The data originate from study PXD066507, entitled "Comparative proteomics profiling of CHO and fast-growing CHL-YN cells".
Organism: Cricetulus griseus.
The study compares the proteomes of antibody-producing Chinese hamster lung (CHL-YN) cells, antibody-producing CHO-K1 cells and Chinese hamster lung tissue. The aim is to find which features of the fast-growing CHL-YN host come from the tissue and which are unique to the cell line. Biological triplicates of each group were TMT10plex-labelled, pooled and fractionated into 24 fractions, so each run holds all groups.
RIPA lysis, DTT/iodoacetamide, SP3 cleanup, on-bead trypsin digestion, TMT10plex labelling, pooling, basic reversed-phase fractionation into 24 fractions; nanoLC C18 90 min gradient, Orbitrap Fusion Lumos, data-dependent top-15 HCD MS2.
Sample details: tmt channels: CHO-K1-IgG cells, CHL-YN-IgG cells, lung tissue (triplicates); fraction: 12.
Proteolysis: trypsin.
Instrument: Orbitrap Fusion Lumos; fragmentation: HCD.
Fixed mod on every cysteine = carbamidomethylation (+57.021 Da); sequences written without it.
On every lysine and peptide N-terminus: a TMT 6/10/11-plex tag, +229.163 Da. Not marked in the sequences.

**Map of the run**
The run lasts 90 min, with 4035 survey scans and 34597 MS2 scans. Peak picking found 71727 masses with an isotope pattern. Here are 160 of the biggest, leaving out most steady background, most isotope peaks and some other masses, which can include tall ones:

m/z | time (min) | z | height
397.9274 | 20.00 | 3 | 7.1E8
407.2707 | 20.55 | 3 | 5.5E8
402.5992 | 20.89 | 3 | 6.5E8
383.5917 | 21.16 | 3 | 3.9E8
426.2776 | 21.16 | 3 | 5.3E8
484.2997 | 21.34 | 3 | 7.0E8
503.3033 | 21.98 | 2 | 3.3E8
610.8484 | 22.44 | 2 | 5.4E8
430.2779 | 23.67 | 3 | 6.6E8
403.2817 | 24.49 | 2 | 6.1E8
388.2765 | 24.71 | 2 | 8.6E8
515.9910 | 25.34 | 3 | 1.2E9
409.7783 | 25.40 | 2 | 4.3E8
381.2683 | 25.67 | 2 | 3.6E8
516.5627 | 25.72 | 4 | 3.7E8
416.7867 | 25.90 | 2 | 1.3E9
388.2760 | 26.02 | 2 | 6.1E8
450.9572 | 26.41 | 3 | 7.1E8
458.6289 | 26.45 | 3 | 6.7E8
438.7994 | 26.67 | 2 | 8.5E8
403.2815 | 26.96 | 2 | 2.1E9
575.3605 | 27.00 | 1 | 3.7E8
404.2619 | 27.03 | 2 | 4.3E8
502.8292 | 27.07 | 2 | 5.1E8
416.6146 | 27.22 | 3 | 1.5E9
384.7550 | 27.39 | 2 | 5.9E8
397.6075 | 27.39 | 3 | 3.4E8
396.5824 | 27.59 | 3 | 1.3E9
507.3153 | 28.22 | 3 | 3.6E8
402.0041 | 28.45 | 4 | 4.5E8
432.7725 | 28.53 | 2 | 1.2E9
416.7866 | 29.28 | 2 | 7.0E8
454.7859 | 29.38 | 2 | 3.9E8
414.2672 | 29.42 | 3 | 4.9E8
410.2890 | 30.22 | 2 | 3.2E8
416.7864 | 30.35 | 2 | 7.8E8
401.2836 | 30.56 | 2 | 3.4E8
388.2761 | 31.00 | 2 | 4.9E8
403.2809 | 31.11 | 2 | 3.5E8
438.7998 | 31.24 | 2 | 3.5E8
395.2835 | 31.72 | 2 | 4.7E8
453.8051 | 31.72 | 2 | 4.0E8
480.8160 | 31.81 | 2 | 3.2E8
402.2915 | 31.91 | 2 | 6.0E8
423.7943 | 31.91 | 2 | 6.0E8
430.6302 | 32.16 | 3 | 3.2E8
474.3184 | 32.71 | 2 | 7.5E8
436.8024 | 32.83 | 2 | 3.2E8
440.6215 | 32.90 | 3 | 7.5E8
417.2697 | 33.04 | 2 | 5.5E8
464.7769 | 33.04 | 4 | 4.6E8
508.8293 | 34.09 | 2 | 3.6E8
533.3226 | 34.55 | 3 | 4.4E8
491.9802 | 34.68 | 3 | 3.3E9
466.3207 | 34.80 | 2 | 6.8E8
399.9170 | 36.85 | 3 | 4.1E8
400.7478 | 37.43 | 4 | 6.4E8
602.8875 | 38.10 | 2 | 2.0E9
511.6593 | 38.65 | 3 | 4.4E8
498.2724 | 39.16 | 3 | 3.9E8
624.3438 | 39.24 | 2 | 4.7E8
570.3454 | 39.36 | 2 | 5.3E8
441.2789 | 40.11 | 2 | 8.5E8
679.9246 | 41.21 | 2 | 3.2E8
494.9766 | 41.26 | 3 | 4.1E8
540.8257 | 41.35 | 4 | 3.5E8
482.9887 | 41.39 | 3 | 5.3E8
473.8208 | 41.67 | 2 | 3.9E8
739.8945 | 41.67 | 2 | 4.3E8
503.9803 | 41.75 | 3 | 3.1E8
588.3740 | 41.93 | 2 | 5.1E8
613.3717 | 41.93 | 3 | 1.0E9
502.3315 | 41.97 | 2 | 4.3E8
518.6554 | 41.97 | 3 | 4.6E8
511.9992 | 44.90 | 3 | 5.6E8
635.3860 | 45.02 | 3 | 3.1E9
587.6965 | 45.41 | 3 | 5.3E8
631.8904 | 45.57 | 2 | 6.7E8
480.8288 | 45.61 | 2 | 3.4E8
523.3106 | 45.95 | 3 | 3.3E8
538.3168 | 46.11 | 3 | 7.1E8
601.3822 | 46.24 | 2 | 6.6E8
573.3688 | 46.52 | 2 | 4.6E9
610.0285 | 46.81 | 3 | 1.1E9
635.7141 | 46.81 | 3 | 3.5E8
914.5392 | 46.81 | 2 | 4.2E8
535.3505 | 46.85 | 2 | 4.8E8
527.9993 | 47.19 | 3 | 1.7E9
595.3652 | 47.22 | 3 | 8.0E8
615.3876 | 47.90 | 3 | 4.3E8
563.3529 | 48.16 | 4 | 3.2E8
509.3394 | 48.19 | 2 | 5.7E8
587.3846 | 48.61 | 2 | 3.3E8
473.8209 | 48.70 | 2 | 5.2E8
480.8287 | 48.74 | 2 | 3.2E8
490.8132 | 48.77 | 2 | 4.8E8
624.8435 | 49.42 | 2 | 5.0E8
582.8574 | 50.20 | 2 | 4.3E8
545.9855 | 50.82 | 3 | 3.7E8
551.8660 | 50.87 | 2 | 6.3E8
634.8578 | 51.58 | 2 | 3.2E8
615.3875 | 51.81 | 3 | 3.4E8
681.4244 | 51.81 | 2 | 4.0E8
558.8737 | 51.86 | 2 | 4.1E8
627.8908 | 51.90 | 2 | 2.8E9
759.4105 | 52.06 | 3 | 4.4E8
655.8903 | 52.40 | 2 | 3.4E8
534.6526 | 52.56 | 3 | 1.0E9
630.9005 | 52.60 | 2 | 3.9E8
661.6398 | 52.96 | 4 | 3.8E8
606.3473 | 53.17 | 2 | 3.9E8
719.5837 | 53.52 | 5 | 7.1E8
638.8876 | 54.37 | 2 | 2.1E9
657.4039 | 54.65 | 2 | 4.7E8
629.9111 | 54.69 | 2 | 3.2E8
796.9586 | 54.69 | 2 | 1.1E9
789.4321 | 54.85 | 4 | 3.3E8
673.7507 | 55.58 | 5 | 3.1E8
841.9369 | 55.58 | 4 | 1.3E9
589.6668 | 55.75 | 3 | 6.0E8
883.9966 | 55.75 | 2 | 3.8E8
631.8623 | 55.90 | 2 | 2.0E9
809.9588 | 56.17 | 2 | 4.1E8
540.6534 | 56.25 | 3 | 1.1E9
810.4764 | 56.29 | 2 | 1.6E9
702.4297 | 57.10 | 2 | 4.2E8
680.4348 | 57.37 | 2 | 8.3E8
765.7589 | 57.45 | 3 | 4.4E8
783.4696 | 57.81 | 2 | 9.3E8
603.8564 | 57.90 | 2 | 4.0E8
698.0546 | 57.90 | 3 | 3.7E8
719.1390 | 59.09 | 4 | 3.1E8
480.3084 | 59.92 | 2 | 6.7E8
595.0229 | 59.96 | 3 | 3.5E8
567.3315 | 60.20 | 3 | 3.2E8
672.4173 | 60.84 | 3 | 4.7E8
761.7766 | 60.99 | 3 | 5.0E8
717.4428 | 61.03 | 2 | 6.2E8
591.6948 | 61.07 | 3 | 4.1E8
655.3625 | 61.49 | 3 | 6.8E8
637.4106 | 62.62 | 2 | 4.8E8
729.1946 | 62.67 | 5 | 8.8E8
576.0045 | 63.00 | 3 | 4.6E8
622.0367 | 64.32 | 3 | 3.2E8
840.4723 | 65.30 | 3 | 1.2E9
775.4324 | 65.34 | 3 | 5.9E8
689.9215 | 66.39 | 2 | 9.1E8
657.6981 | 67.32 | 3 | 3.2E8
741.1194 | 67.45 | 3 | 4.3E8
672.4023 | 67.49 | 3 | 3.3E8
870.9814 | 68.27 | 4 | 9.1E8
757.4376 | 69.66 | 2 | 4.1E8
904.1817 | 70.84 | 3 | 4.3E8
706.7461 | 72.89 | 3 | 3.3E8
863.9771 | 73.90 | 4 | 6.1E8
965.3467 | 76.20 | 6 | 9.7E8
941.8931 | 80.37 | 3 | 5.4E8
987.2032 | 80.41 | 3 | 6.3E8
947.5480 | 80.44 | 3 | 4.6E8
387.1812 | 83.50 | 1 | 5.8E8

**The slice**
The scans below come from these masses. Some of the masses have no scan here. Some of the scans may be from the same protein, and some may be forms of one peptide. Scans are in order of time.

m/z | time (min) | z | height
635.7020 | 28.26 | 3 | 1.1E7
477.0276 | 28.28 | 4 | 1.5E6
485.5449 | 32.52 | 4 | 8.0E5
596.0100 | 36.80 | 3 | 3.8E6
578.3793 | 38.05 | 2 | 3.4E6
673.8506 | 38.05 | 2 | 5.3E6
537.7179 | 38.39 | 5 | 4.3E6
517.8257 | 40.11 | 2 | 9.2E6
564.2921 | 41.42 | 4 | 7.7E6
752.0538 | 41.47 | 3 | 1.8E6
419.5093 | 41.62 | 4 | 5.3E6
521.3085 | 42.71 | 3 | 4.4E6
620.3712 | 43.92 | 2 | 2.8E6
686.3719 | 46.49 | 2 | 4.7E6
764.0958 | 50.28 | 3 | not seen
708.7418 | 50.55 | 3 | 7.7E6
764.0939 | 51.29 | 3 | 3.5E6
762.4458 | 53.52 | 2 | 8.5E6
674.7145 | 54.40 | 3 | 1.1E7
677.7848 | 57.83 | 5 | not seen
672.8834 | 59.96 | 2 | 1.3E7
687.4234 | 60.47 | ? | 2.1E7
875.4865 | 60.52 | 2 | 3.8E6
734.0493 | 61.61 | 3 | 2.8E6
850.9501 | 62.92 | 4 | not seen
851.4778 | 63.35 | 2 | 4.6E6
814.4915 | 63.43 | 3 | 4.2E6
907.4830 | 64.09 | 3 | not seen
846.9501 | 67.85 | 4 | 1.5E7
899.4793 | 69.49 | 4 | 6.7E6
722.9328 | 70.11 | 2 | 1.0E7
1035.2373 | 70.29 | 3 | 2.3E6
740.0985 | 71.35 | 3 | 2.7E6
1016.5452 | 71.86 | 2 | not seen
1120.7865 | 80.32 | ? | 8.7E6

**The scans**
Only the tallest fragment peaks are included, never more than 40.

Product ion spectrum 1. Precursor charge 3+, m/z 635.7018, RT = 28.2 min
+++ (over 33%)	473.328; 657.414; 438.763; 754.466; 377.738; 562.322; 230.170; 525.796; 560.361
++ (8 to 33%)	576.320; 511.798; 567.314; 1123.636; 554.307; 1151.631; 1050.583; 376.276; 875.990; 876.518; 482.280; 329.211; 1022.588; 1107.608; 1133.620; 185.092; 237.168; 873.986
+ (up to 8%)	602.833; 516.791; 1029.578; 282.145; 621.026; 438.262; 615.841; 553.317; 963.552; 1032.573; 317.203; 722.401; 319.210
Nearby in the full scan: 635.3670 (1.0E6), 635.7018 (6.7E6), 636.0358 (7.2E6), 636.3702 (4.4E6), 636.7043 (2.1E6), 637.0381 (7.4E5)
Assignment: SKSDSSTPPSPK
ID confidence: very high
Next best: n/a
Labelled peaks: y2 at 473.328; y4 at 657.414; b4 2+ at 438.763; y5 at 754.466; y5 2+ at 377.738; tag ion at 230.170; b6 2+ at 525.796; y3 at 560.361; b7 2+ at 576.320; b7-H2O 2+ at 567.314; a7 at 1123.636; b7 at 1151.631; b6 at 1050.583; y1 at 376.276; b4 at 876.518; b5 2+ at 482.280; y4 2+ at 329.211; a6 at 1022.588; b7-H2O at 1133.620; int(PS) at 185.092; y2 2+ at 237.168; b6-H2O 2+ at 516.791; y8 at 1029.578; int(PPS) at 282.145; b8-H2O 2+ at 615.841; b5 at 963.552; b6-H2O at 1032.573; b1 at 317.203

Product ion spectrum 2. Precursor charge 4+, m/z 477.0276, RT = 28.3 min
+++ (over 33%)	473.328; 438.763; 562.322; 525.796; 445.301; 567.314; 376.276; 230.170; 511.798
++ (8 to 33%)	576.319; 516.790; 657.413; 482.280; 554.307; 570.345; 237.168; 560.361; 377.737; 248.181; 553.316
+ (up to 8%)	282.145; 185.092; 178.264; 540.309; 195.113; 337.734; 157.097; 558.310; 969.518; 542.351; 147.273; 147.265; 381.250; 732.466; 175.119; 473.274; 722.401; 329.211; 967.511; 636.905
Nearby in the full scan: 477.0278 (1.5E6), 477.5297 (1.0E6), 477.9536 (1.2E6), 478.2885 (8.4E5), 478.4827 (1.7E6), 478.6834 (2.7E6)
The same neutral mass as scan 1, at another charge and at about the same time. The peaks in common include scan 1's b7 2+, y1, y2, y2 2+, y3, y4, y4 2+ and y5 2+.
Assignment: SKSDSSTPPSPK
ID confidence: very high
Next best: n/a
Labelled peaks: y2 at 473.328; b4 2+ at 438.763; b6 2+ at 525.796; int(KS) at 445.301; b7-H2O 2+ at 567.314; y1 at 376.276; tag ion at 230.170; b7 2+ at 576.319; b6-H2O 2+ at 516.790; y4 at 657.413; b5 2+ at 482.280; y2 2+ at 237.168; y3 at 560.361; y5 2+ at 377.737; int(PPS) at 282.145; int(PS) at 185.092; int(PP) at 195.113; b2 2+ at 337.734; int(PS-CO) at 157.097; y3-H2O at 542.351; b3 2+ at 381.250; b5-H2O 2+ at 473.274; y4 2+ at 329.211

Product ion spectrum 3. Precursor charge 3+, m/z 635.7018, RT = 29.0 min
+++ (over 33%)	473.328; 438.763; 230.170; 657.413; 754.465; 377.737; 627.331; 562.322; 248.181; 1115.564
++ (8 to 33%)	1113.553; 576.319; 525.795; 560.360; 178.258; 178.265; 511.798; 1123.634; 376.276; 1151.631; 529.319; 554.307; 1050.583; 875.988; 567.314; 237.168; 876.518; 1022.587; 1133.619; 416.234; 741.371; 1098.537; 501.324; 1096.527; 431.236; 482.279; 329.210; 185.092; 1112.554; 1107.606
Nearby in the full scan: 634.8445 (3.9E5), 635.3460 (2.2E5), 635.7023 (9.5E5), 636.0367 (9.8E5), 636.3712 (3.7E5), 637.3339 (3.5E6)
The same precursor as scan 1. Recurring here: that scan's y1, y2, y2 2+, y3, y4, y4 2+, y5 and y5 2+.
Assignment: SKSDSSTPPSPK
ID confidence: very high
Next best: n/a
Labelled peaks: y2 at 473.328; b4 2+ at 438.763; tag ion at 230.170; y4 at 657.413; y5 at 754.465; y5 2+ at 377.737; b7 2+ at 576.319; b6 2+ at 525.795; y3 at 560.360; a7 at 1123.634; y1 at 376.276; b7 at 1151.631; b6 at 1050.583; b7-H2O 2+ at 567.314; y2 2+ at 237.168; b4 at 876.518; a6 at 1022.587; b7-H2O at 1133.619; b5 2+ at 482.279; y4 2+ at 329.210; int(PS) at 185.092

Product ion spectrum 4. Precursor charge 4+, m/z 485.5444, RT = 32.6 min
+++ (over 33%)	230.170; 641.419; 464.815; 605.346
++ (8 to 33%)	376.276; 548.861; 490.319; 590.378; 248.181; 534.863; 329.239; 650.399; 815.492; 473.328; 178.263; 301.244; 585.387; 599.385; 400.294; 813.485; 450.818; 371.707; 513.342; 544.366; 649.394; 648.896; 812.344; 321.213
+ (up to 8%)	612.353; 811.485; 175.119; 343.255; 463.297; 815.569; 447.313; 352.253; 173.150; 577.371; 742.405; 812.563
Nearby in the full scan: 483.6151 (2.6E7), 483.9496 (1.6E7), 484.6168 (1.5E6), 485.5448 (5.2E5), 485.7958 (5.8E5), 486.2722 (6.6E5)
Assignment: IVKEPATHDNK
ID confidence: very high
Next best: n/a
Labelled peaks: tag ion at 230.170; b4 2+ at 464.815; y3 at 605.346; y1 at 376.276; b6 2+ at 548.861; y2 at 490.319; b7-H2O 2+ at 590.378; b7 2+ at 599.385; b3 2+ at 400.294; y4 2+ at 371.707; b5 2+ at 513.342; b1 at 343.255; y4 at 742.405

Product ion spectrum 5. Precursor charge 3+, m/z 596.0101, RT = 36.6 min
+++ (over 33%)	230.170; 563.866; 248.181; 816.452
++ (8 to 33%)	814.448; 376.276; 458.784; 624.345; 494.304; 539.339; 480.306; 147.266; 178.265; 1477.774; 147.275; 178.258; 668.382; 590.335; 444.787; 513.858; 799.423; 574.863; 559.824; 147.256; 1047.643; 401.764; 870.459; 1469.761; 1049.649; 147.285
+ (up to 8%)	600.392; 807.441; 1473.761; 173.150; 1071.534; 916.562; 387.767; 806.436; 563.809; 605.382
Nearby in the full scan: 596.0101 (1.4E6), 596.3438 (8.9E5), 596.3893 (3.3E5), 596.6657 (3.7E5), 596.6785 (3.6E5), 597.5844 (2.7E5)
Assignment: KQSNAMEYK
ID confidence: very high
Next best: n/a
Labelled peaks: tag ion at 230.170; y1 at 376.276; b4 2+ at 458.784; b7 2+ at 624.345; b5 2+ at 494.304; y2 at 539.339; y3 at 668.382; prec-NH3 3+ at 590.335; y4 at 799.423; b6 2+ at 559.824; b3 2+ at 401.764; y5 at 870.459; y7 at 1071.534; b4 at 916.562

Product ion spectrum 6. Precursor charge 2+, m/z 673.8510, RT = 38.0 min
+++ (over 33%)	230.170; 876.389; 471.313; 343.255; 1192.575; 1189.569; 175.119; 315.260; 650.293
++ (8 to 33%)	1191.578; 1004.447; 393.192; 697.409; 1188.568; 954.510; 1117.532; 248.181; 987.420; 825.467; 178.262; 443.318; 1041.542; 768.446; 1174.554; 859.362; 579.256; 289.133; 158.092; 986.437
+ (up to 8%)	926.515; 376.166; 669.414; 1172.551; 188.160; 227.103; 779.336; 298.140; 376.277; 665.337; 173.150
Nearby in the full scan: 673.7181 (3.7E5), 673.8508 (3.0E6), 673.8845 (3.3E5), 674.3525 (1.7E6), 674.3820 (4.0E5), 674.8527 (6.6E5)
Assignment: LQPEAGESMR
ID confidence: very high
Next best: n/a
Labelled peaks: tag ion at 230.170; y8 at 876.389; b2 at 471.313; b1 at 343.255; y1 at 175.119; a1 at 315.260; y6 at 650.293; y9 at 1004.447; y3 at 393.192; b4 at 697.409; b7 at 954.510; y9-NH3 at 987.420; b6 at 825.467; a2 at 443.318; b8 at 1041.542; b5 at 768.446; y8-NH3 at 859.362; y5 at 579.256; y2-NH3 at 289.133; y1-NH3 at 158.092; y9-H2O at 986.437; a7 at 926.515; y3-NH3 at 376.166; a4 at 669.414; int(PE) at 227.103; y7 at 779.336; int(PEA) at 298.140; prec-NH3 2+ at 665.337

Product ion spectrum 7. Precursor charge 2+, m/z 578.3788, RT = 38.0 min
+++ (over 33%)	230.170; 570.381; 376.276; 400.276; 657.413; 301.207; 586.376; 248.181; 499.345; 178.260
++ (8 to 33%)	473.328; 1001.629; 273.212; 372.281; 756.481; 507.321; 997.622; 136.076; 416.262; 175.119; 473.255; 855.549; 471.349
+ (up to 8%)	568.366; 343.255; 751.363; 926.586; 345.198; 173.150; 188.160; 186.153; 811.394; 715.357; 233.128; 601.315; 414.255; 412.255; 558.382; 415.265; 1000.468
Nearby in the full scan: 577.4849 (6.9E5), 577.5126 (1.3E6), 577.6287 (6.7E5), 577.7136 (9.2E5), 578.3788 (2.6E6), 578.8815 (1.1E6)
Assignment: AVVSPPK
ID confidence: very high
Next best: n/a
Labelled peaks: tag ion at 230.170; y3 at 570.381; y1 at 376.276; b2 at 400.276; y4 at 657.413; b1 at 301.207; b4 at 586.376; b3 at 499.345; y2 at 473.328; a1 at 273.212; a2 at 372.281; y5 at 756.481; y6 at 855.549; a3 at 471.349; b4-H2O at 568.366; a4 at 558.382

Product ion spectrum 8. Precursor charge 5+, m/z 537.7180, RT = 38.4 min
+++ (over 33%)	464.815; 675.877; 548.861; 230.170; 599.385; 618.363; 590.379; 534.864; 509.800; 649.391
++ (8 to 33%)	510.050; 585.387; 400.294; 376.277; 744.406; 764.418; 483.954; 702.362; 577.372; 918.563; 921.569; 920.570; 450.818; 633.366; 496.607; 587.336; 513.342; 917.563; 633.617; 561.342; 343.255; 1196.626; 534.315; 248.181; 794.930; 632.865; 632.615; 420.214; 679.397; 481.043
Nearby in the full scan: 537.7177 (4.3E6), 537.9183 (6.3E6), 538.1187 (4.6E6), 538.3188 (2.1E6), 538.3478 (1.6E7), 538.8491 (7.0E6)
Relative to scan 4, the neutral mass is about 745.41 Da heavier. Shared peaks include scan 4's b1, b3 2+, b4 2+, b5 2+, b6 2+, b7 2+ and y1. Moved by the same mass, divided by the ion's charge: that scan's y4 2+ to 744.406 (y8 2+ here).
Assignment: IVKEPATHDNKDICK
ID confidence: very high
Next best: n/a
Labelled peaks: b4 2+ at 464.815; y7 2+ at 675.877; b6 2+ at 548.861; tag ion at 230.170; b7 2+ at 599.385; y6 2+ at 618.363; b7-H2O 2+ at 590.379; y3 at 649.391; b3 2+ at 400.294; y1 at 376.277; y8 2+ at 744.406; y4 at 764.418; b9 3+ at 483.954; int(DNKD) at 702.362; y8 3+ at 496.607; int(DNK) at 587.336; b5 2+ at 513.342; y5 2+ at 561.342; b1 at 343.255; prec-NH3 5+ at 534.315; y9 2+ at 794.930; b12 3+ at 679.397

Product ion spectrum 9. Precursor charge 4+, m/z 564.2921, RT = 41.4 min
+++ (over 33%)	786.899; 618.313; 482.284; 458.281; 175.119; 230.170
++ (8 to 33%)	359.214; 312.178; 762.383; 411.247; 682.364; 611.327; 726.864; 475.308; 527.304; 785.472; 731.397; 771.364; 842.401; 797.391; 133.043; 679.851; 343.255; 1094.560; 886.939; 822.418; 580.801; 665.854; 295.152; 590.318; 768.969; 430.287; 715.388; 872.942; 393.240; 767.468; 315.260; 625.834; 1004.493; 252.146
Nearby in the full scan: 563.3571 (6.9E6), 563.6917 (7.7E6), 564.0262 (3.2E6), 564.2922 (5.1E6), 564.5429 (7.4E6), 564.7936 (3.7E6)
Assignment: EVCLASDRPTVDAEAVHR
ID confidence: very high
Next best: n/a
Labelled peaks: b12 2+ at 786.899; b3 at 618.313; y4 at 482.284; b2 at 458.281; y1 at 175.119; tag ion at 230.170; b1 at 359.214; y2 at 312.178; y14 2+ at 762.383; y3 at 411.247; y6 at 682.364; y5 at 611.327; y13 2+ at 726.864; b4 at 731.397; y7 at 797.391; imm(C(cam)) at 133.043; b10 2+ at 679.851; y10 at 1094.560; b14 2+ at 886.939; b13 2+ at 822.418; b8 2+ at 580.801; y2-NH3 at 295.152; a3 at 590.318; a2 at 430.287; y11 2+ at 625.834; b7 at 1004.493

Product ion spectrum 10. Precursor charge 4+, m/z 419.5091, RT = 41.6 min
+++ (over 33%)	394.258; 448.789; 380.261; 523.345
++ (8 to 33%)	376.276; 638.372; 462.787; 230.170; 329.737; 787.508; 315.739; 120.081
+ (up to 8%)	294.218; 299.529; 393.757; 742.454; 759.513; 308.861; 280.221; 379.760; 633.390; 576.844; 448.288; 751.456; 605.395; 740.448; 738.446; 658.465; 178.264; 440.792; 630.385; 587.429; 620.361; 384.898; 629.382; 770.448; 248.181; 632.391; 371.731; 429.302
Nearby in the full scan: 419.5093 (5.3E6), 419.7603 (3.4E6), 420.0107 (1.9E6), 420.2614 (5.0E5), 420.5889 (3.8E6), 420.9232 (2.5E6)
Assignment: KAEHLDFK
ID confidence: very high
Next best: n/a
Labelled peaks: b3 2+ at 394.258; y2 at 523.345; y1 at 376.276; y3 at 638.372; b4 2+ at 462.787; tag ion at 230.170; b2 2+ at 329.737; b3 at 787.508; imm(F) at 120.081; b1 2+ at 294.218; a3 at 759.513; b4 3+ at 308.861; b6 2+ at 576.844; y4 at 751.456; b2 at 658.465; b1 at 587.429; y3-H2O at 620.361; b6 3+ at 384.898

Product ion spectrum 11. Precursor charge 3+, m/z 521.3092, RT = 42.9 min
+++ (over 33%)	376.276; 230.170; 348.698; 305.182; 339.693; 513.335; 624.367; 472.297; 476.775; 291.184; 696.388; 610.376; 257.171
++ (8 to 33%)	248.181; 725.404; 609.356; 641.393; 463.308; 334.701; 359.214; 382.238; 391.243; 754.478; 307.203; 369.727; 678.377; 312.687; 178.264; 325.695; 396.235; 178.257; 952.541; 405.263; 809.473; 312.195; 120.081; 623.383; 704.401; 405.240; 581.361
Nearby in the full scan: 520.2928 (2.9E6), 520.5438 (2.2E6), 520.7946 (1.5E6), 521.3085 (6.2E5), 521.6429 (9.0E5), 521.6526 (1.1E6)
Assignment: RPSAPVDFSK
ID confidence: very high
Next best: n/a
Labelled peaks: y1 at 376.276; tag ion at 230.170; b4-NH3 at 624.367; b7 2+ at 476.775; y3 at 610.376; y4 at 725.404; b4 at 641.393; y2 at 463.308; b5 2+ at 369.727; b4-NH3 2+ at 312.687; b7 at 952.541; b4-H2O 2+ at 312.195; imm(F) at 120.081; b4-H2O at 623.383

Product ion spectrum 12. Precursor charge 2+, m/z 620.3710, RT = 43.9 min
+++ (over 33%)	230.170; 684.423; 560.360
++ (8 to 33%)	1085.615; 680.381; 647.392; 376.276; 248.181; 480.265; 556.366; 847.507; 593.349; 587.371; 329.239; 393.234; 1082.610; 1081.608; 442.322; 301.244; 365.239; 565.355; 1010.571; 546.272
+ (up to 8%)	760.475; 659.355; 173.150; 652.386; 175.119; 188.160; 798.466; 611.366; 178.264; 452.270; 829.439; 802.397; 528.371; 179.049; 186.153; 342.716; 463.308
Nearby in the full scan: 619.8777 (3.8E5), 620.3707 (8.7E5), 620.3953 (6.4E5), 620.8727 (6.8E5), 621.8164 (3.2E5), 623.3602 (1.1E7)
Assignment: YSLSPSK
ID confidence: very high
Next best: n/a
Labelled peaks: tag ion at 230.170; y3 at 560.360; b4 at 680.381; y4 at 647.392; y1 at 376.276; b2 at 480.265; y6 at 847.507; b3 at 593.349; b1 at 393.234; a1 at 365.239; a3 at 565.355; y5 at 760.475; a4 at 652.386; prec-H2O 2+ at 611.366; a2 at 452.270; y2 at 463.308

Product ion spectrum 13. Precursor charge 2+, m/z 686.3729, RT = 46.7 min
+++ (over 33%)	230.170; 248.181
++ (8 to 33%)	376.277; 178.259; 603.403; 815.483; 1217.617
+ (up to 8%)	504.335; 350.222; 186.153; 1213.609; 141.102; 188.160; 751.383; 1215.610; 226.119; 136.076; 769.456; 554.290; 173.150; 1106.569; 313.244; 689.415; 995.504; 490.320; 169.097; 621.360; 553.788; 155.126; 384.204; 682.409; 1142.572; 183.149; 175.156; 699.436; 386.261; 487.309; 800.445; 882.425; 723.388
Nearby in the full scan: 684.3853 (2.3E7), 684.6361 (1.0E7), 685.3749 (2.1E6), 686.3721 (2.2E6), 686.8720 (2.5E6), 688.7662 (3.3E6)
Assignment: FGTSEMNK
ID confidence: high
Next best: n/a
Labelled peaks: tag ion at 230.170; y1 at 376.277; b5 at 751.383; y7 at 995.504; y2 at 490.320; y3 at 621.360; b6 at 882.425; a5 at 723.388

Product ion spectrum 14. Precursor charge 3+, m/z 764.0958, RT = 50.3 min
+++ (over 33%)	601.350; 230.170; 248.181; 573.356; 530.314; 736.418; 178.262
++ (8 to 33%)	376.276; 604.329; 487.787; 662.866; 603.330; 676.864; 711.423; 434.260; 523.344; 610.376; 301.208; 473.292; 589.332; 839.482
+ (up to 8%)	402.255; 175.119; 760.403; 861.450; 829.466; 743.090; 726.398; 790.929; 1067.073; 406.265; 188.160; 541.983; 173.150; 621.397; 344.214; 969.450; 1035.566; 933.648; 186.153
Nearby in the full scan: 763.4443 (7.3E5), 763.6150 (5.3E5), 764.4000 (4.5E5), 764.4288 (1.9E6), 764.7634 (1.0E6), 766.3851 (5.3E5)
Assignment: SANKN[+0.9840]GSSFVQTSFK
ID confidence: high
Next best: SAN[+0.9840]KNGSSFVQTSFK - very low
Labelled peaks for the first candidate: tag ion at 230.170; y1 at 376.276; b5 2+ at 487.787; b8 2+ at 603.330; b9 2+ at 676.864; y4 at 711.423; y2 at 523.344; y3 at 610.376; y5 at 839.482; b10 2+ at 726.398

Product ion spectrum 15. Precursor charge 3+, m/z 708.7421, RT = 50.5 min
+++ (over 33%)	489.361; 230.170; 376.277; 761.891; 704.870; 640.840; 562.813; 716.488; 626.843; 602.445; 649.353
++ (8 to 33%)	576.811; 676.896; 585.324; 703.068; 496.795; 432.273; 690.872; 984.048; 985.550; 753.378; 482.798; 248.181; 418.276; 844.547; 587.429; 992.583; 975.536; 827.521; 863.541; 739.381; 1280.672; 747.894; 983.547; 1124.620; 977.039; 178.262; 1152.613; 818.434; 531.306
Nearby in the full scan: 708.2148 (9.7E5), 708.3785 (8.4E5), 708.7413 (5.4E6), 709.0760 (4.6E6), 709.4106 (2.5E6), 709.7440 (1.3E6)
Assignment: KFEECQQNILK
ID confidence: very high
Next best: n/a
Labelled peaks: y2 at 489.361; tag ion at 230.170; y1 at 376.277; b8 2+ at 761.891; b7 2+ at 704.870; b6 2+ at 640.840; y4 at 716.488; y3 at 602.445; b5 2+ at 576.811; prec-NH3 3+ at 703.068; b4 2+ at 496.795; b3 2+ at 432.273; b8-NH3 2+ at 753.378; y5 at 844.547; b1 at 587.429; b4 at 992.583; y5-NH3 at 827.521; b3 at 863.541; b6 at 1280.672; a5 at 1124.620; b5 at 1152.613; b9 2+ at 818.434

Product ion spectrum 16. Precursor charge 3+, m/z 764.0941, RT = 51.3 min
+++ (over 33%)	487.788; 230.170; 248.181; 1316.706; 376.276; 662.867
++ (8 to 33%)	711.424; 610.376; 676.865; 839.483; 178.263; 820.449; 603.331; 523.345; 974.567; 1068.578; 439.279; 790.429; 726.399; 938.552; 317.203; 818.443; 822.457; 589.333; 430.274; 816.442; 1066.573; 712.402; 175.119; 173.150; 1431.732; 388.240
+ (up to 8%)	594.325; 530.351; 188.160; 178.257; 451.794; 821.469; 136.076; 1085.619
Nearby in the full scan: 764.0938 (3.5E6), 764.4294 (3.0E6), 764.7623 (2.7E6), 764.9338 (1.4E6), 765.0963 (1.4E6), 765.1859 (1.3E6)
Same precursor as scan 14. The peaks in common include scan 14's b8 2+, b9 2+, b10 2+, y1, y2, y3, y4 and y5.
Assignment: SANKN[+0.9840]GSSFVQTSFK
ID confidence: very high
Next best: n/a
Labelled peaks: b5 2+ at 487.788; tag ion at 230.170; y10 at 1316.706; y1 at 376.276; y4 at 711.424; y3 at 610.376; b9 2+ at 676.865; y5 at 839.483; b8 2+ at 603.331; y2 at 523.345; b5 at 974.567; b11 2+ at 790.429; b10 2+ at 726.399; y6 at 938.552; b1 at 317.203; y5-NH3 at 822.457; b4 2+ at 430.274; y11 at 1431.732; b2 at 388.240; b8-H2O 2+ at 594.325; y5-H2O at 821.469; y7 at 1085.619

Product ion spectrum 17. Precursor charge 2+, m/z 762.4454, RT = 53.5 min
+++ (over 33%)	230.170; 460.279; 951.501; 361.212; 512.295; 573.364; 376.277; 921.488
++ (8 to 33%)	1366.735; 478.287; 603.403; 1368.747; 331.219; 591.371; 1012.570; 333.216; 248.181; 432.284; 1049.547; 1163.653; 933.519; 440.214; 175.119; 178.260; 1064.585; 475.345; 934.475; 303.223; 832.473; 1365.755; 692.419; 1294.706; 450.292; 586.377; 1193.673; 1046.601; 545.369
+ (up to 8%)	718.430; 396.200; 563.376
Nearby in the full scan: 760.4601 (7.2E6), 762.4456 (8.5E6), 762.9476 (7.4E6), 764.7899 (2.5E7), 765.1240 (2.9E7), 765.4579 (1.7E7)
Assignment: TFLTNDQVK
ID confidence: very high
Next best: n/a
Labelled peaks: tag ion at 230.170; b2-H2O at 460.279; b3-H2O at 573.364; y1 at 376.277; b6 at 921.488; b2 at 478.287; y3 at 603.403; b1 at 331.219; b3 at 591.371; b7 at 1049.547; y6 at 933.519; y2 at 475.345; a1 at 303.223; y5 at 832.473; b4 at 692.419; a2 at 450.292; y3-NH3 at 586.377; y8 at 1193.673; y7 at 1046.601; y4 at 718.430; a3 at 563.376

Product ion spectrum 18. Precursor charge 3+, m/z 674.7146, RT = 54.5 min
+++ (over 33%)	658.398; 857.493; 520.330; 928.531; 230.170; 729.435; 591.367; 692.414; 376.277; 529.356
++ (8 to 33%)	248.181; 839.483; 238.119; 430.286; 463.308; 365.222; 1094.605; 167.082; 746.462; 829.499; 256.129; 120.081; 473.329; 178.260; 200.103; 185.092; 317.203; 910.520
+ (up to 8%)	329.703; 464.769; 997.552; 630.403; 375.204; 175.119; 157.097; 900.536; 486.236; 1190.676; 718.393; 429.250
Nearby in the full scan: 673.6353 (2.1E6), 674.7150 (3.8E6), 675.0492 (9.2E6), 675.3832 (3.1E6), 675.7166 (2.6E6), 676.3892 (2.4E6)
Assignment: SIVEAQAPSAFTAGSK
ID confidence: very high
Next best: n/a
Labelled peaks: b4 at 658.398; b6 at 857.493; y3 at 520.330; b7 at 928.531; tag ion at 230.170; b5 at 729.435; y4 at 591.367; y5 at 692.414; y1 at 376.277; b3 at 529.356; y6 at 839.483; int(APS-H2O) at 238.119; b2 at 430.286; y2 at 463.308; y9 at 1094.605; int(PS-H2O) at 167.082; a6 at 829.499; int(APS) at 256.129; imm(F) at 120.081; int(AQ) at 200.103; int(PS) at 185.092; b1 at 317.203; y7 at 910.520; y8 at 997.552; a4 at 630.403; int(PS-CO) at 157.097; a7 at 900.536

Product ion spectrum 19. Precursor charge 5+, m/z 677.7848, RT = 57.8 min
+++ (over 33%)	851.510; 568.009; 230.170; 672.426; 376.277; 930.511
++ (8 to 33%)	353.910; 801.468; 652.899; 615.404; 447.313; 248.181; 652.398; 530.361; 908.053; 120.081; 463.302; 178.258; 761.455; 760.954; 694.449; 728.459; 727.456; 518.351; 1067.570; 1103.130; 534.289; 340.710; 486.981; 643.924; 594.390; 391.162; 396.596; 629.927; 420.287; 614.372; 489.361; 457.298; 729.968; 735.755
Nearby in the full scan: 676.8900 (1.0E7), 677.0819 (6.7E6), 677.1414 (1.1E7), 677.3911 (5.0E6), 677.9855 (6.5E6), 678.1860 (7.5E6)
Assignment: KKDQVTAQDIFQDIHEEGPAAK
ID confidence: very high
Next best: n/a
Labelled peaks: b9 2+ at 851.510; b9 3+ at 568.009; tag ion at 230.170; y5 at 672.426; y1 at 376.277; y7 at 930.511; b3 3+ at 353.910; y6 at 801.468; y4 at 615.404; y2 at 447.313; b3 2+ at 530.361; b10 2+ at 908.053; imm(F) at 120.081; b6 3+ at 463.302; b6 2+ at 694.449; y3 at 518.351; y8 at 1067.570; b13 2+ at 1103.130; y8 2+ at 534.289; b7 3+ at 486.981; b5 2+ at 643.924; b4 2+ at 594.390; int(FQD) at 391.162; b4 3+ at 396.596; b7 2+ at 729.968; b13 3+ at 735.755

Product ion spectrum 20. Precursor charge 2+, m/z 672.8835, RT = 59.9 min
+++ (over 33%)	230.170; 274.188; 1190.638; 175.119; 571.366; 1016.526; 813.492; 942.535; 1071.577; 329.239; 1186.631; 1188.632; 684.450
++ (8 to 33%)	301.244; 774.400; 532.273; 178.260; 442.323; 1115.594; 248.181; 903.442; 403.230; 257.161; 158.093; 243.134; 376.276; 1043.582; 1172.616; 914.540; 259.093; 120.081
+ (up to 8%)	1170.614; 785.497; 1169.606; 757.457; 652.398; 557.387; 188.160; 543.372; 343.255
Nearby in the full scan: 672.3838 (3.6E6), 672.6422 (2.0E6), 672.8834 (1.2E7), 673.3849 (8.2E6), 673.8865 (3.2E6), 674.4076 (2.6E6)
Assignment: VLELEEEVR
ID confidence: very high
Next best: n/a
Labelled peaks: tag ion at 230.170; y2 at 274.188; y1 at 175.119; b3 at 571.366; y8 at 1016.526; b5 at 813.492; b6 at 942.535; b7 at 1071.577; b1 at 329.239; b4 at 684.450; a1 at 301.244; y6 at 774.400; y4 at 532.273; b2 at 442.323; y7 at 903.442; y3 at 403.230; y2-NH3 at 257.161; y1-NH3 at 158.093; int(LE) at 243.134; a7 at 1043.582; a6 at 914.540; int(EE) at 259.093; a5 at 785.497; a3 at 543.372

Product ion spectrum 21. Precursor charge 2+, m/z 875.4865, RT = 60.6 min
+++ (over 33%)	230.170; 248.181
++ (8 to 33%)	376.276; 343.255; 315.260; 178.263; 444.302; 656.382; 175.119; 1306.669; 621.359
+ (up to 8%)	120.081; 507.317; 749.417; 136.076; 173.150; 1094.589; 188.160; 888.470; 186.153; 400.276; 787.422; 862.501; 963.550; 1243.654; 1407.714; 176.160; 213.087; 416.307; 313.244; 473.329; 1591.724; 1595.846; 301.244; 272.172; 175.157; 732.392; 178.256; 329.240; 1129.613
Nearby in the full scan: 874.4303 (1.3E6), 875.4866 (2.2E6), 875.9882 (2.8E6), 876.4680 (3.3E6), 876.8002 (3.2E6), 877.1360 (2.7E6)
Assignment: ITPDMTLQNMK
ID confidence: very high
Next best: n/a
Labelled peaks: tag ion at 230.170; y1 at 376.276; b1 at 343.255; a1 at 315.260; b2 at 444.302; b4 at 656.382; y9 at 1306.669; y3 at 621.359; y2 at 507.317; y4 at 749.417; y7 at 1094.589; b6 at 888.470; b5 at 787.422; y5 at 862.501; y6 at 963.550; b9 at 1243.654; y10 at 1407.714; int(PD) at 213.087; a2 at 416.307; y4-NH3 at 732.392; b8 at 1129.613

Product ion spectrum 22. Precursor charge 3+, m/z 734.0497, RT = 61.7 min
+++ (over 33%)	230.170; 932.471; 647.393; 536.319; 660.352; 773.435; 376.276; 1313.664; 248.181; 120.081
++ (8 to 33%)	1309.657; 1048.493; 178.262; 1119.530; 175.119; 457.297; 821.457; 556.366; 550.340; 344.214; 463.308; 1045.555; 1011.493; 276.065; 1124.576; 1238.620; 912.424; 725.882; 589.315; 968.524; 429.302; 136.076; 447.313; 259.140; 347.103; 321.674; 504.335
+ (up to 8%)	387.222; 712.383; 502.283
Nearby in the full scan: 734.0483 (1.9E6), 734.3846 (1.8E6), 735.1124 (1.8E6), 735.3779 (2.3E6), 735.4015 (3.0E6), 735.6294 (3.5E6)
Assignment: SGQSALCDALFSSPSSK
ID confidence: very high
Next best: n/a
Labelled peaks: tag ion at 230.170; y4 at 647.393; b5 at 660.352; b6 at 773.435; y1 at 376.276; imm(F) at 120.081; b8 at 1048.493; b9 at 1119.530; y6 at 821.457; y3 at 550.340; y2 at 463.308; b4 at 589.315; y7 at 968.524; int(CDA) at 347.103; b3 at 502.283

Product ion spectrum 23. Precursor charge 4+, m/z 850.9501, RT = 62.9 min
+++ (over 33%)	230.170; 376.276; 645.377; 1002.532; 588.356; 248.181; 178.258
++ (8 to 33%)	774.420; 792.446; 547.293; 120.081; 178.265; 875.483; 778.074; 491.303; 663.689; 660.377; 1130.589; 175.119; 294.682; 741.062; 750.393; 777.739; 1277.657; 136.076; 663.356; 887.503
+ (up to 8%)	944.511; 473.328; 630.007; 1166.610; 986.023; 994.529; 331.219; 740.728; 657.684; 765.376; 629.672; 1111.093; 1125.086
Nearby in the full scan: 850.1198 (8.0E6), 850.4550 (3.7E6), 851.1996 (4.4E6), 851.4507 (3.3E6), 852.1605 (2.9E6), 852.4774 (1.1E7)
Assignment: TSELNLDQFHDKTPYTIM[+15.9949]FGPDK
ID confidence: very high
Next best: n/a
Labelled peaks: tag ion at 230.170; y1 at 376.276; y4 at 645.377; b7 at 1002.532; y3 at 588.356; b5 at 774.420; y5 at 792.446; b3 at 547.293; imm(F) at 120.081; y6-CH4SO at 875.483; y2 at 491.303; b13 3+ 13C at 663.689; b4 at 660.377; b8 at 1130.589; y3 2+ at 294.682; b9 at 1277.657; imm(Y) at 136.076; b13 3+ at 663.356; b6 at 887.503; b12 3+ 13C at 630.007; b13-NH3 2+ at 986.023; b13 2+ at 994.529; b1 at 331.219; b11 2+ at 765.376; b12 3+ at 629.672

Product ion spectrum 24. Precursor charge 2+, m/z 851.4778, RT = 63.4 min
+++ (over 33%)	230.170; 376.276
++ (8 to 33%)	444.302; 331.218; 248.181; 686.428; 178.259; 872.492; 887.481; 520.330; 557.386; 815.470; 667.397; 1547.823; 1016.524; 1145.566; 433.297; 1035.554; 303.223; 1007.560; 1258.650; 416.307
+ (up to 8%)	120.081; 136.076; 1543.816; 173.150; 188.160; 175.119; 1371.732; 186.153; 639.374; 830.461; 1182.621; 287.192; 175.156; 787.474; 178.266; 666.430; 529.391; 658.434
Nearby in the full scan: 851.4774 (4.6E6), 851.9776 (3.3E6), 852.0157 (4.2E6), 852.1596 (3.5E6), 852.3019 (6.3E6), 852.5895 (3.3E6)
Assignment: TLLEEGYFSGK
ID confidence: very high
Next best: n/a
Labelled peaks: tag ion at 230.170; y1 at 376.276; b2 at 444.302; b1 at 331.218; b4 at 686.428; b6 at 872.492; y6 at 887.481; y3 at 520.330; b3 at 557.386; b5 at 815.470; y4 at 667.397; y7 at 1016.524; y8 at 1145.566; y2 at 433.297; b7 at 1035.554; a1 at 303.223; a7 at 1007.560; y9 at 1258.650; a2 at 416.307; imm(F) at 120.081; imm(Y) at 136.076; y10 at 1371.732; y5 at 830.461; b8 at 1182.621; a5 at 787.474; a3 at 529.391; a4 at 658.434

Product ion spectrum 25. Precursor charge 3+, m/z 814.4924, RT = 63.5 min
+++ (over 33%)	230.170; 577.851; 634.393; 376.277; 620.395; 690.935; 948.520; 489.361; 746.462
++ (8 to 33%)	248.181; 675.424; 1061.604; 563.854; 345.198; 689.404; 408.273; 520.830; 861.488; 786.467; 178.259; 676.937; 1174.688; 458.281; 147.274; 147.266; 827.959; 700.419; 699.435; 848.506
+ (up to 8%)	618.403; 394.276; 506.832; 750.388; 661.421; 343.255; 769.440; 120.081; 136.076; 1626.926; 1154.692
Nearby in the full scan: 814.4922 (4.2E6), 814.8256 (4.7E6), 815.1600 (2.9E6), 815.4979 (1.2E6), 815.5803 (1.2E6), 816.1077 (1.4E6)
Assignment: DLKPQNLLISDAGELK
ID confidence: very high
Next best: n/a
Labelled peaks: tag ion at 230.170; b6 2+ at 577.851; b7 2+ at 634.393; y1 at 376.277; b8 2+ at 690.935; y7 at 948.520; y2 at 489.361; y5 at 746.462; y4 at 675.424; y8 at 1061.604; b1 at 345.198; b3 2+ at 408.273; b5 2+ at 520.830; y6 at 861.488; y9 at 1174.688; b2 at 458.281; b11 2+ at 848.506; y3 at 618.403; y13 at 1626.926; b6 at 1154.692

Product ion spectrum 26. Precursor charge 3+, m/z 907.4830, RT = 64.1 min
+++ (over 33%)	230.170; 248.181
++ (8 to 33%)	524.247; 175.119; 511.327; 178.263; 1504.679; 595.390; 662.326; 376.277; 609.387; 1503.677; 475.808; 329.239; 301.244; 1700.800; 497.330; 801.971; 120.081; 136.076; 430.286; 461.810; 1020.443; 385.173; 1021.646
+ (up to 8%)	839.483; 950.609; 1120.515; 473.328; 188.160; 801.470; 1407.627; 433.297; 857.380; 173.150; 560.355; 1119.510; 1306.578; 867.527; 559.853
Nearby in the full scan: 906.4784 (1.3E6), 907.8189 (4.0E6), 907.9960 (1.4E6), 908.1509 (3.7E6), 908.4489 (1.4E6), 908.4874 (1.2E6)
Assignment: VTYKAPVPTGEVYFADSFDR
ID confidence: very high
Next best: n/a
Labelled peaks: tag ion at 230.170; y4 at 524.247; y1 at 175.119; b5 2+ at 511.327; y13 13C at 1504.679; b7 2+ at 609.387; y13 at 1503.677; b4 2+ at 475.808; b1 at 329.239; a1 at 301.244; b11 2+ 13C at 801.971; imm(F) at 120.081; imm(Y) at 136.076; b2 at 430.286; y8 at 1020.443; int(PTGE) at 385.173; b5 at 1021.646; b4 at 950.609; y9 13C at 1120.515; b11 2+ at 801.470; y7 at 857.380; b6 2+ 13C at 560.355; y9 at 1119.510; b6 2+ at 559.853

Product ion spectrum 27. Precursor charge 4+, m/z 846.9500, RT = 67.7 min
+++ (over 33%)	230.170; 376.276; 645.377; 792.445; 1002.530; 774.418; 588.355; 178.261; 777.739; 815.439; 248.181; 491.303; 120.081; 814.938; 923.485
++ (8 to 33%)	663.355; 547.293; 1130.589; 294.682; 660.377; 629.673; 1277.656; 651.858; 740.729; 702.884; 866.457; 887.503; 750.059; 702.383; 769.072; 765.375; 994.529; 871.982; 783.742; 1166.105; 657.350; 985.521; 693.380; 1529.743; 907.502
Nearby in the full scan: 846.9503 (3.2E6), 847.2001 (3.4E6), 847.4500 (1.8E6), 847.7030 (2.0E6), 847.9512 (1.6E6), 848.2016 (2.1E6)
Against scan 23, this peptide measures about 16.00 Da lighter. Shared peaks include scan 23's b13 2+, b13 3+, y1, y2, y3, y3 2+, y4 and y5.
Assignment: TSELNLDQFHDKTPYTIMFGPDK
ID confidence: very high
Next best: n/a
Labelled peaks: tag ion at 230.170; y1 at 376.276; y4 at 645.377; y5 at 792.445; b7 at 1002.530; b5 at 774.418; y3 at 588.355; y2 at 491.303; imm(F) at 120.081; y6 at 923.485; b13 3+ at 663.355; b3 at 547.293; b8 at 1130.589; y3 2+ at 294.682; b4 at 660.377; b12 3+ at 629.673; b9 at 1277.656; b6 at 887.503; b15 3+ at 750.059; b11 2+ at 765.375; b13 2+ at 994.529; b16 3+ at 783.742; b16-H2O 2+ at 1166.105; b11 at 1529.743

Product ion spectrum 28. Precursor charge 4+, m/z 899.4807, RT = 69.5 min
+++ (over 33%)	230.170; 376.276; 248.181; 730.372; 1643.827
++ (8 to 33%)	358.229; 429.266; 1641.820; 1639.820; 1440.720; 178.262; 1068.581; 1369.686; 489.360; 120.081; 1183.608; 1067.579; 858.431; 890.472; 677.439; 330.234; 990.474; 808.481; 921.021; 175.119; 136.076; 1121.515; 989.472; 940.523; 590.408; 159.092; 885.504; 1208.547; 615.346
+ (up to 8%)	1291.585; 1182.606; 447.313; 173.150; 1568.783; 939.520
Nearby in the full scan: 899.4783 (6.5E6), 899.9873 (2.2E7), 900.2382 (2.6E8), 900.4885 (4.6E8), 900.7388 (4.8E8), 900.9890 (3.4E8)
Assignment: AMELKPLNVSNNALVWTASDYADGEAK
ID confidence: low
Next best: n/a
Labelled peaks: tag ion at 230.170; y1 at 376.276; b13 2+ at 921.021; imm(Y) at 136.076; imm(W) at 159.092; b12 2+ at 885.504; y2 at 447.313

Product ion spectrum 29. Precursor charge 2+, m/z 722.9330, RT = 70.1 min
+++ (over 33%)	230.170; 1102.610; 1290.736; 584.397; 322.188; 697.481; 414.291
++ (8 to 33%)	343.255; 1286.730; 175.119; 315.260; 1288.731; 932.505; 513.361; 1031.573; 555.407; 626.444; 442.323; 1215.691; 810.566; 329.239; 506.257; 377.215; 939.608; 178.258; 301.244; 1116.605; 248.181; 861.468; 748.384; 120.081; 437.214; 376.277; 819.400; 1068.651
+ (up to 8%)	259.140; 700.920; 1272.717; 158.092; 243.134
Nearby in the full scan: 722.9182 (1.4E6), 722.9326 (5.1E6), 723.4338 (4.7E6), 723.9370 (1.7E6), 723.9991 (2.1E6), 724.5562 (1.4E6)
Assignment: IAVAILEETTR
ID confidence: very high
Next best: n/a
Labelled peaks: tag ion at 230.170; y10 at 1102.610; b4 at 584.397; b5 at 697.481; b2 at 414.291; b1 at 343.255; y1 at 175.119; a1 at 315.260; y8 at 932.505; b3 at 513.361; y9 at 1031.573; b6 at 810.566; y4 at 506.257; y3 at 377.215; b7 at 939.608; y7 at 861.468; y6 at 748.384; b8 at 1068.651; y2-NH3 at 259.140; y1-NH3 at 158.092; int(LE) at 243.134

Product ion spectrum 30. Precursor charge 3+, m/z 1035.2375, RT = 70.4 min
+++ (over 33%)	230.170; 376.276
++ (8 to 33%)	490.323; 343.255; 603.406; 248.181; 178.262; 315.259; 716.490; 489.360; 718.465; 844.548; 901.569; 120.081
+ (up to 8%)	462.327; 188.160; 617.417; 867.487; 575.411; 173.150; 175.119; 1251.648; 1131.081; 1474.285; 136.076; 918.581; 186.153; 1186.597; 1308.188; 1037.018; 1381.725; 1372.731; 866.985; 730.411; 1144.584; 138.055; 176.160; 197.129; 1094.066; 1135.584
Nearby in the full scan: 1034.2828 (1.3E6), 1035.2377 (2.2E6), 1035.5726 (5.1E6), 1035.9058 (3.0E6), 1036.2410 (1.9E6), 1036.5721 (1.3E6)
Assignment: LFILQGPEEDREAESELTVTQLK
ID confidence: very high
Next best: n/a
Labelled peaks: tag ion at 230.170; y1 at 376.276; b2 at 490.323; b1 at 343.255; b3 at 603.406; a1 at 315.259; b4 at 716.490; y2 at 489.360; y4 at 718.465; b5 at 844.548; b6 at 901.569; imm(F) at 120.081; a2 at 462.327; y3 at 617.417; y13 2+ 13C at 867.487; a3 at 575.411; y6 at 918.581; b16 2+ at 1037.018; y13 2+ at 866.985

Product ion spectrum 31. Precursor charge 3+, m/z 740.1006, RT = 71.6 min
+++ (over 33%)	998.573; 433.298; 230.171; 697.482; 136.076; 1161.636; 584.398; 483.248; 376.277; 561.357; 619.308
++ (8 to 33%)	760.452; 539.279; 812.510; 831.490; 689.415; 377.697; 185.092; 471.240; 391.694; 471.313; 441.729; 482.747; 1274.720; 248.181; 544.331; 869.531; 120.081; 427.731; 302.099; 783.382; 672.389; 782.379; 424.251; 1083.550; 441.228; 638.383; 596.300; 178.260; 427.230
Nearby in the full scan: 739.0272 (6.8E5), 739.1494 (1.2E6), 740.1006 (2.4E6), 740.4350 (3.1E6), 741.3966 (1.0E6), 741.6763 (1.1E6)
Assignment: GLALLN[+0.9840]GEYLLAAQQGK
ID confidence: very high
Next best: n/a
Labelled peaks: b8 at 998.573; y2 at 433.298; tag ion at 230.171; b5 at 697.482; imm(Y) at 136.076; b9 at 1161.636; b4 at 584.398; y1 at 376.277; y3 at 561.357; y5 at 760.452; b6 at 812.510; y6 at 831.490; y4 at 689.415; b3 at 471.313; b10 at 1274.720; y3-NH3 at 544.331; b7 at 869.531; int(N[+0.9840]GE) at 302.099; y4-NH3 at 672.389

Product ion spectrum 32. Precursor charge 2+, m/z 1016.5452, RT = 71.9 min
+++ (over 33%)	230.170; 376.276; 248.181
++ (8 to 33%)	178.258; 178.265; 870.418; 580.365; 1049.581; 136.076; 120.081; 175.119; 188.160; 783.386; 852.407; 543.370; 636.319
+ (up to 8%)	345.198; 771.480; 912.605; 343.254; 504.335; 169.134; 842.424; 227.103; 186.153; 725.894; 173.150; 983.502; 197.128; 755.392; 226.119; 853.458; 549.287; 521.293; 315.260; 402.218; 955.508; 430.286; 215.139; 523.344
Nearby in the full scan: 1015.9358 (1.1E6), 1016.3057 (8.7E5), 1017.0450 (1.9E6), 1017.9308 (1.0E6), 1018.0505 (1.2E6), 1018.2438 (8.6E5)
Assignment: DGFSFSIPVSADGFK
ID confidence: very high
Next best: n/a
Labelled peaks: tag ion at 230.170; y1 at 376.276; b6 at 870.418; y3 at 580.365; y8 at 1049.581; imm(F) at 120.081; b5 at 783.386; b6-H2O at 852.407; b4 at 636.319; b1 at 345.198; a6 at 842.424; b7 at 983.502; a5 at 755.392; y6 at 853.458; b3 at 549.287; a3 at 521.293; b2 at 402.218; a7 at 955.508; y2 at 523.344

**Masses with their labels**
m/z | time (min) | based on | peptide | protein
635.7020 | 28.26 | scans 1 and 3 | SKSDSSTPPSPK | Calnexin (A0A061I3K8)
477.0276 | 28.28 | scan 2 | SKSDSSTPPSPK | Calnexin (A0A061I3K8)
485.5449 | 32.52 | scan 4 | IVKEPATHDNK | Ranbp2
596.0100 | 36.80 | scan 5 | KQSNAMEYK | Calnexin (A0A061I3K8)
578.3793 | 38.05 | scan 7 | AVVSPPK | Ranbp2
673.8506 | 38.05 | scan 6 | LQPEAGESMR | Cdk14
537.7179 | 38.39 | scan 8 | IVKEPATHDNKDICK | Ranbp2
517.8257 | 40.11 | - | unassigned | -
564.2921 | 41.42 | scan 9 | EVCLASDRPTVDAEAVHR | Msh6
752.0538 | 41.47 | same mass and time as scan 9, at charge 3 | EVCLASDRPTVDAEAVHR | Msh6
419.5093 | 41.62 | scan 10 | KAEHLDFK | Ranbp2
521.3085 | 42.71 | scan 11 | RPSAPVDFSK | Mesd
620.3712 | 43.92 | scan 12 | YSLSPSK | Ranbp2
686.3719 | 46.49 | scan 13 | FGTSEMNK | Ranbp2
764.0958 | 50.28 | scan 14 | SANKN[+0.9840]GSSFVQTSFK (site uncertain) | Ranbp2
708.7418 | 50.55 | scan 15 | KFEECQQNILK | Ranbp2
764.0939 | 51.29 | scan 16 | SANKN[+0.9840]GSSFVQTSFK | Ranbp2
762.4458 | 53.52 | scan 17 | TFLTNDQVK | Ranbp2
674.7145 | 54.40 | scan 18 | SIVEAQAPSAFTAGSK | Ranbp2
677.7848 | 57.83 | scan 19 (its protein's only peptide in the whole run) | KKDQVTAQDIFQDIHEEGPAAK | X-ray repair cross-complementing protein 5 (A0A061IJV7) (rests on one peptide)
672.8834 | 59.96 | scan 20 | VLELEEEVR | WD repeat-containing protein 18 (G3HF54)
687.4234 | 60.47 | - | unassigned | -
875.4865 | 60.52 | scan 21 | ITPDMTLQNMK | Ranbp2
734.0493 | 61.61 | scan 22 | SGQSALCDALFSSPSSK | Ranbp2
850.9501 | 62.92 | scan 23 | TSELNLDQFHDKTPYTIM[+15.9949]FGPDK | Calnexin (A0A061I3K8)
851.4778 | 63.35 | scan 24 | TLLEEGYFSGK | Msh6
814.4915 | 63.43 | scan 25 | DLKPQNLLISDAGELK | Cdk14
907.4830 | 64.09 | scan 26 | VTYKAPVPTGEVYFADSFDR | Calnexin (A0A061I3K8)
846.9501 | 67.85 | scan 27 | TSELNLDQFHDKTPYTIMFGPDK | Calnexin (A0A061I3K8)
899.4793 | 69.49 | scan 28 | AMELKPLNVSNNALVWTASDYADGEAK (uncertain) | Ranbp2, if the peptide is right
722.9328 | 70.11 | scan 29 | IAVAILEETTR | Ranbp2
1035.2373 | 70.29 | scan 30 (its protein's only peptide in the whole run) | LFILQGPEEDREAESELTVTQLK | Slc4a1ap (rests on one peptide)
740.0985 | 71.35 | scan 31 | GLALLN[+0.9840]GEYLLAAQQGK | WD repeat-containing protein 18 (G3HF54)
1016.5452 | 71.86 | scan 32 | DGFSFSIPVSADGFK | Ranbp2
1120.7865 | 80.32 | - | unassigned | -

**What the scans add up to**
- Scans 1, 2, 3, 5, 23, 26 and 27: 4 peptides of Calnexin (H671_7g18220, A0A061I3K8). These scans cover residues 47-78, 172-194 and 508-516 of its 1479 residues.
- Scans 4, 7, 8, 10, 12, 13, 14, 15, 16, 17, 18, 21, 22, 29 and 32: 14 peptides of E3 SUMO-protein ligase RanBP2 (Ranbp2, A0A8C2QC64). These scans cover residues 380-396, 785-791, 1320-1334, 1442-1456, 1577-1584, 1688-1703, 1763-1777, 2060-2068, 2264-2274, 2345-2355, 2386-2392, 2906-2916 and 3048-3055 of its 3094 residues. Scan 28 may belong here too.
- Scans 6 and 25: 2 peptides of Cyclin-dependent kinase 14 (Cdk14, A0A9J7KDV7). These scans cover residues 256-271 and 474-483 of its 500 residues.
- Scans 9 and 24: 2 peptides of DNA mismatch repair protein (Msh6, A0A9J7JJD7). These scans cover residues 634-644 and 1333-1350 of its 1358 residues.
- Scans 20 and 31: 2 peptides of WD repeat-containing protein 18 (I79_009208, G3HF54). These scans cover residues 586-602 and 944-952 of its 974 residues.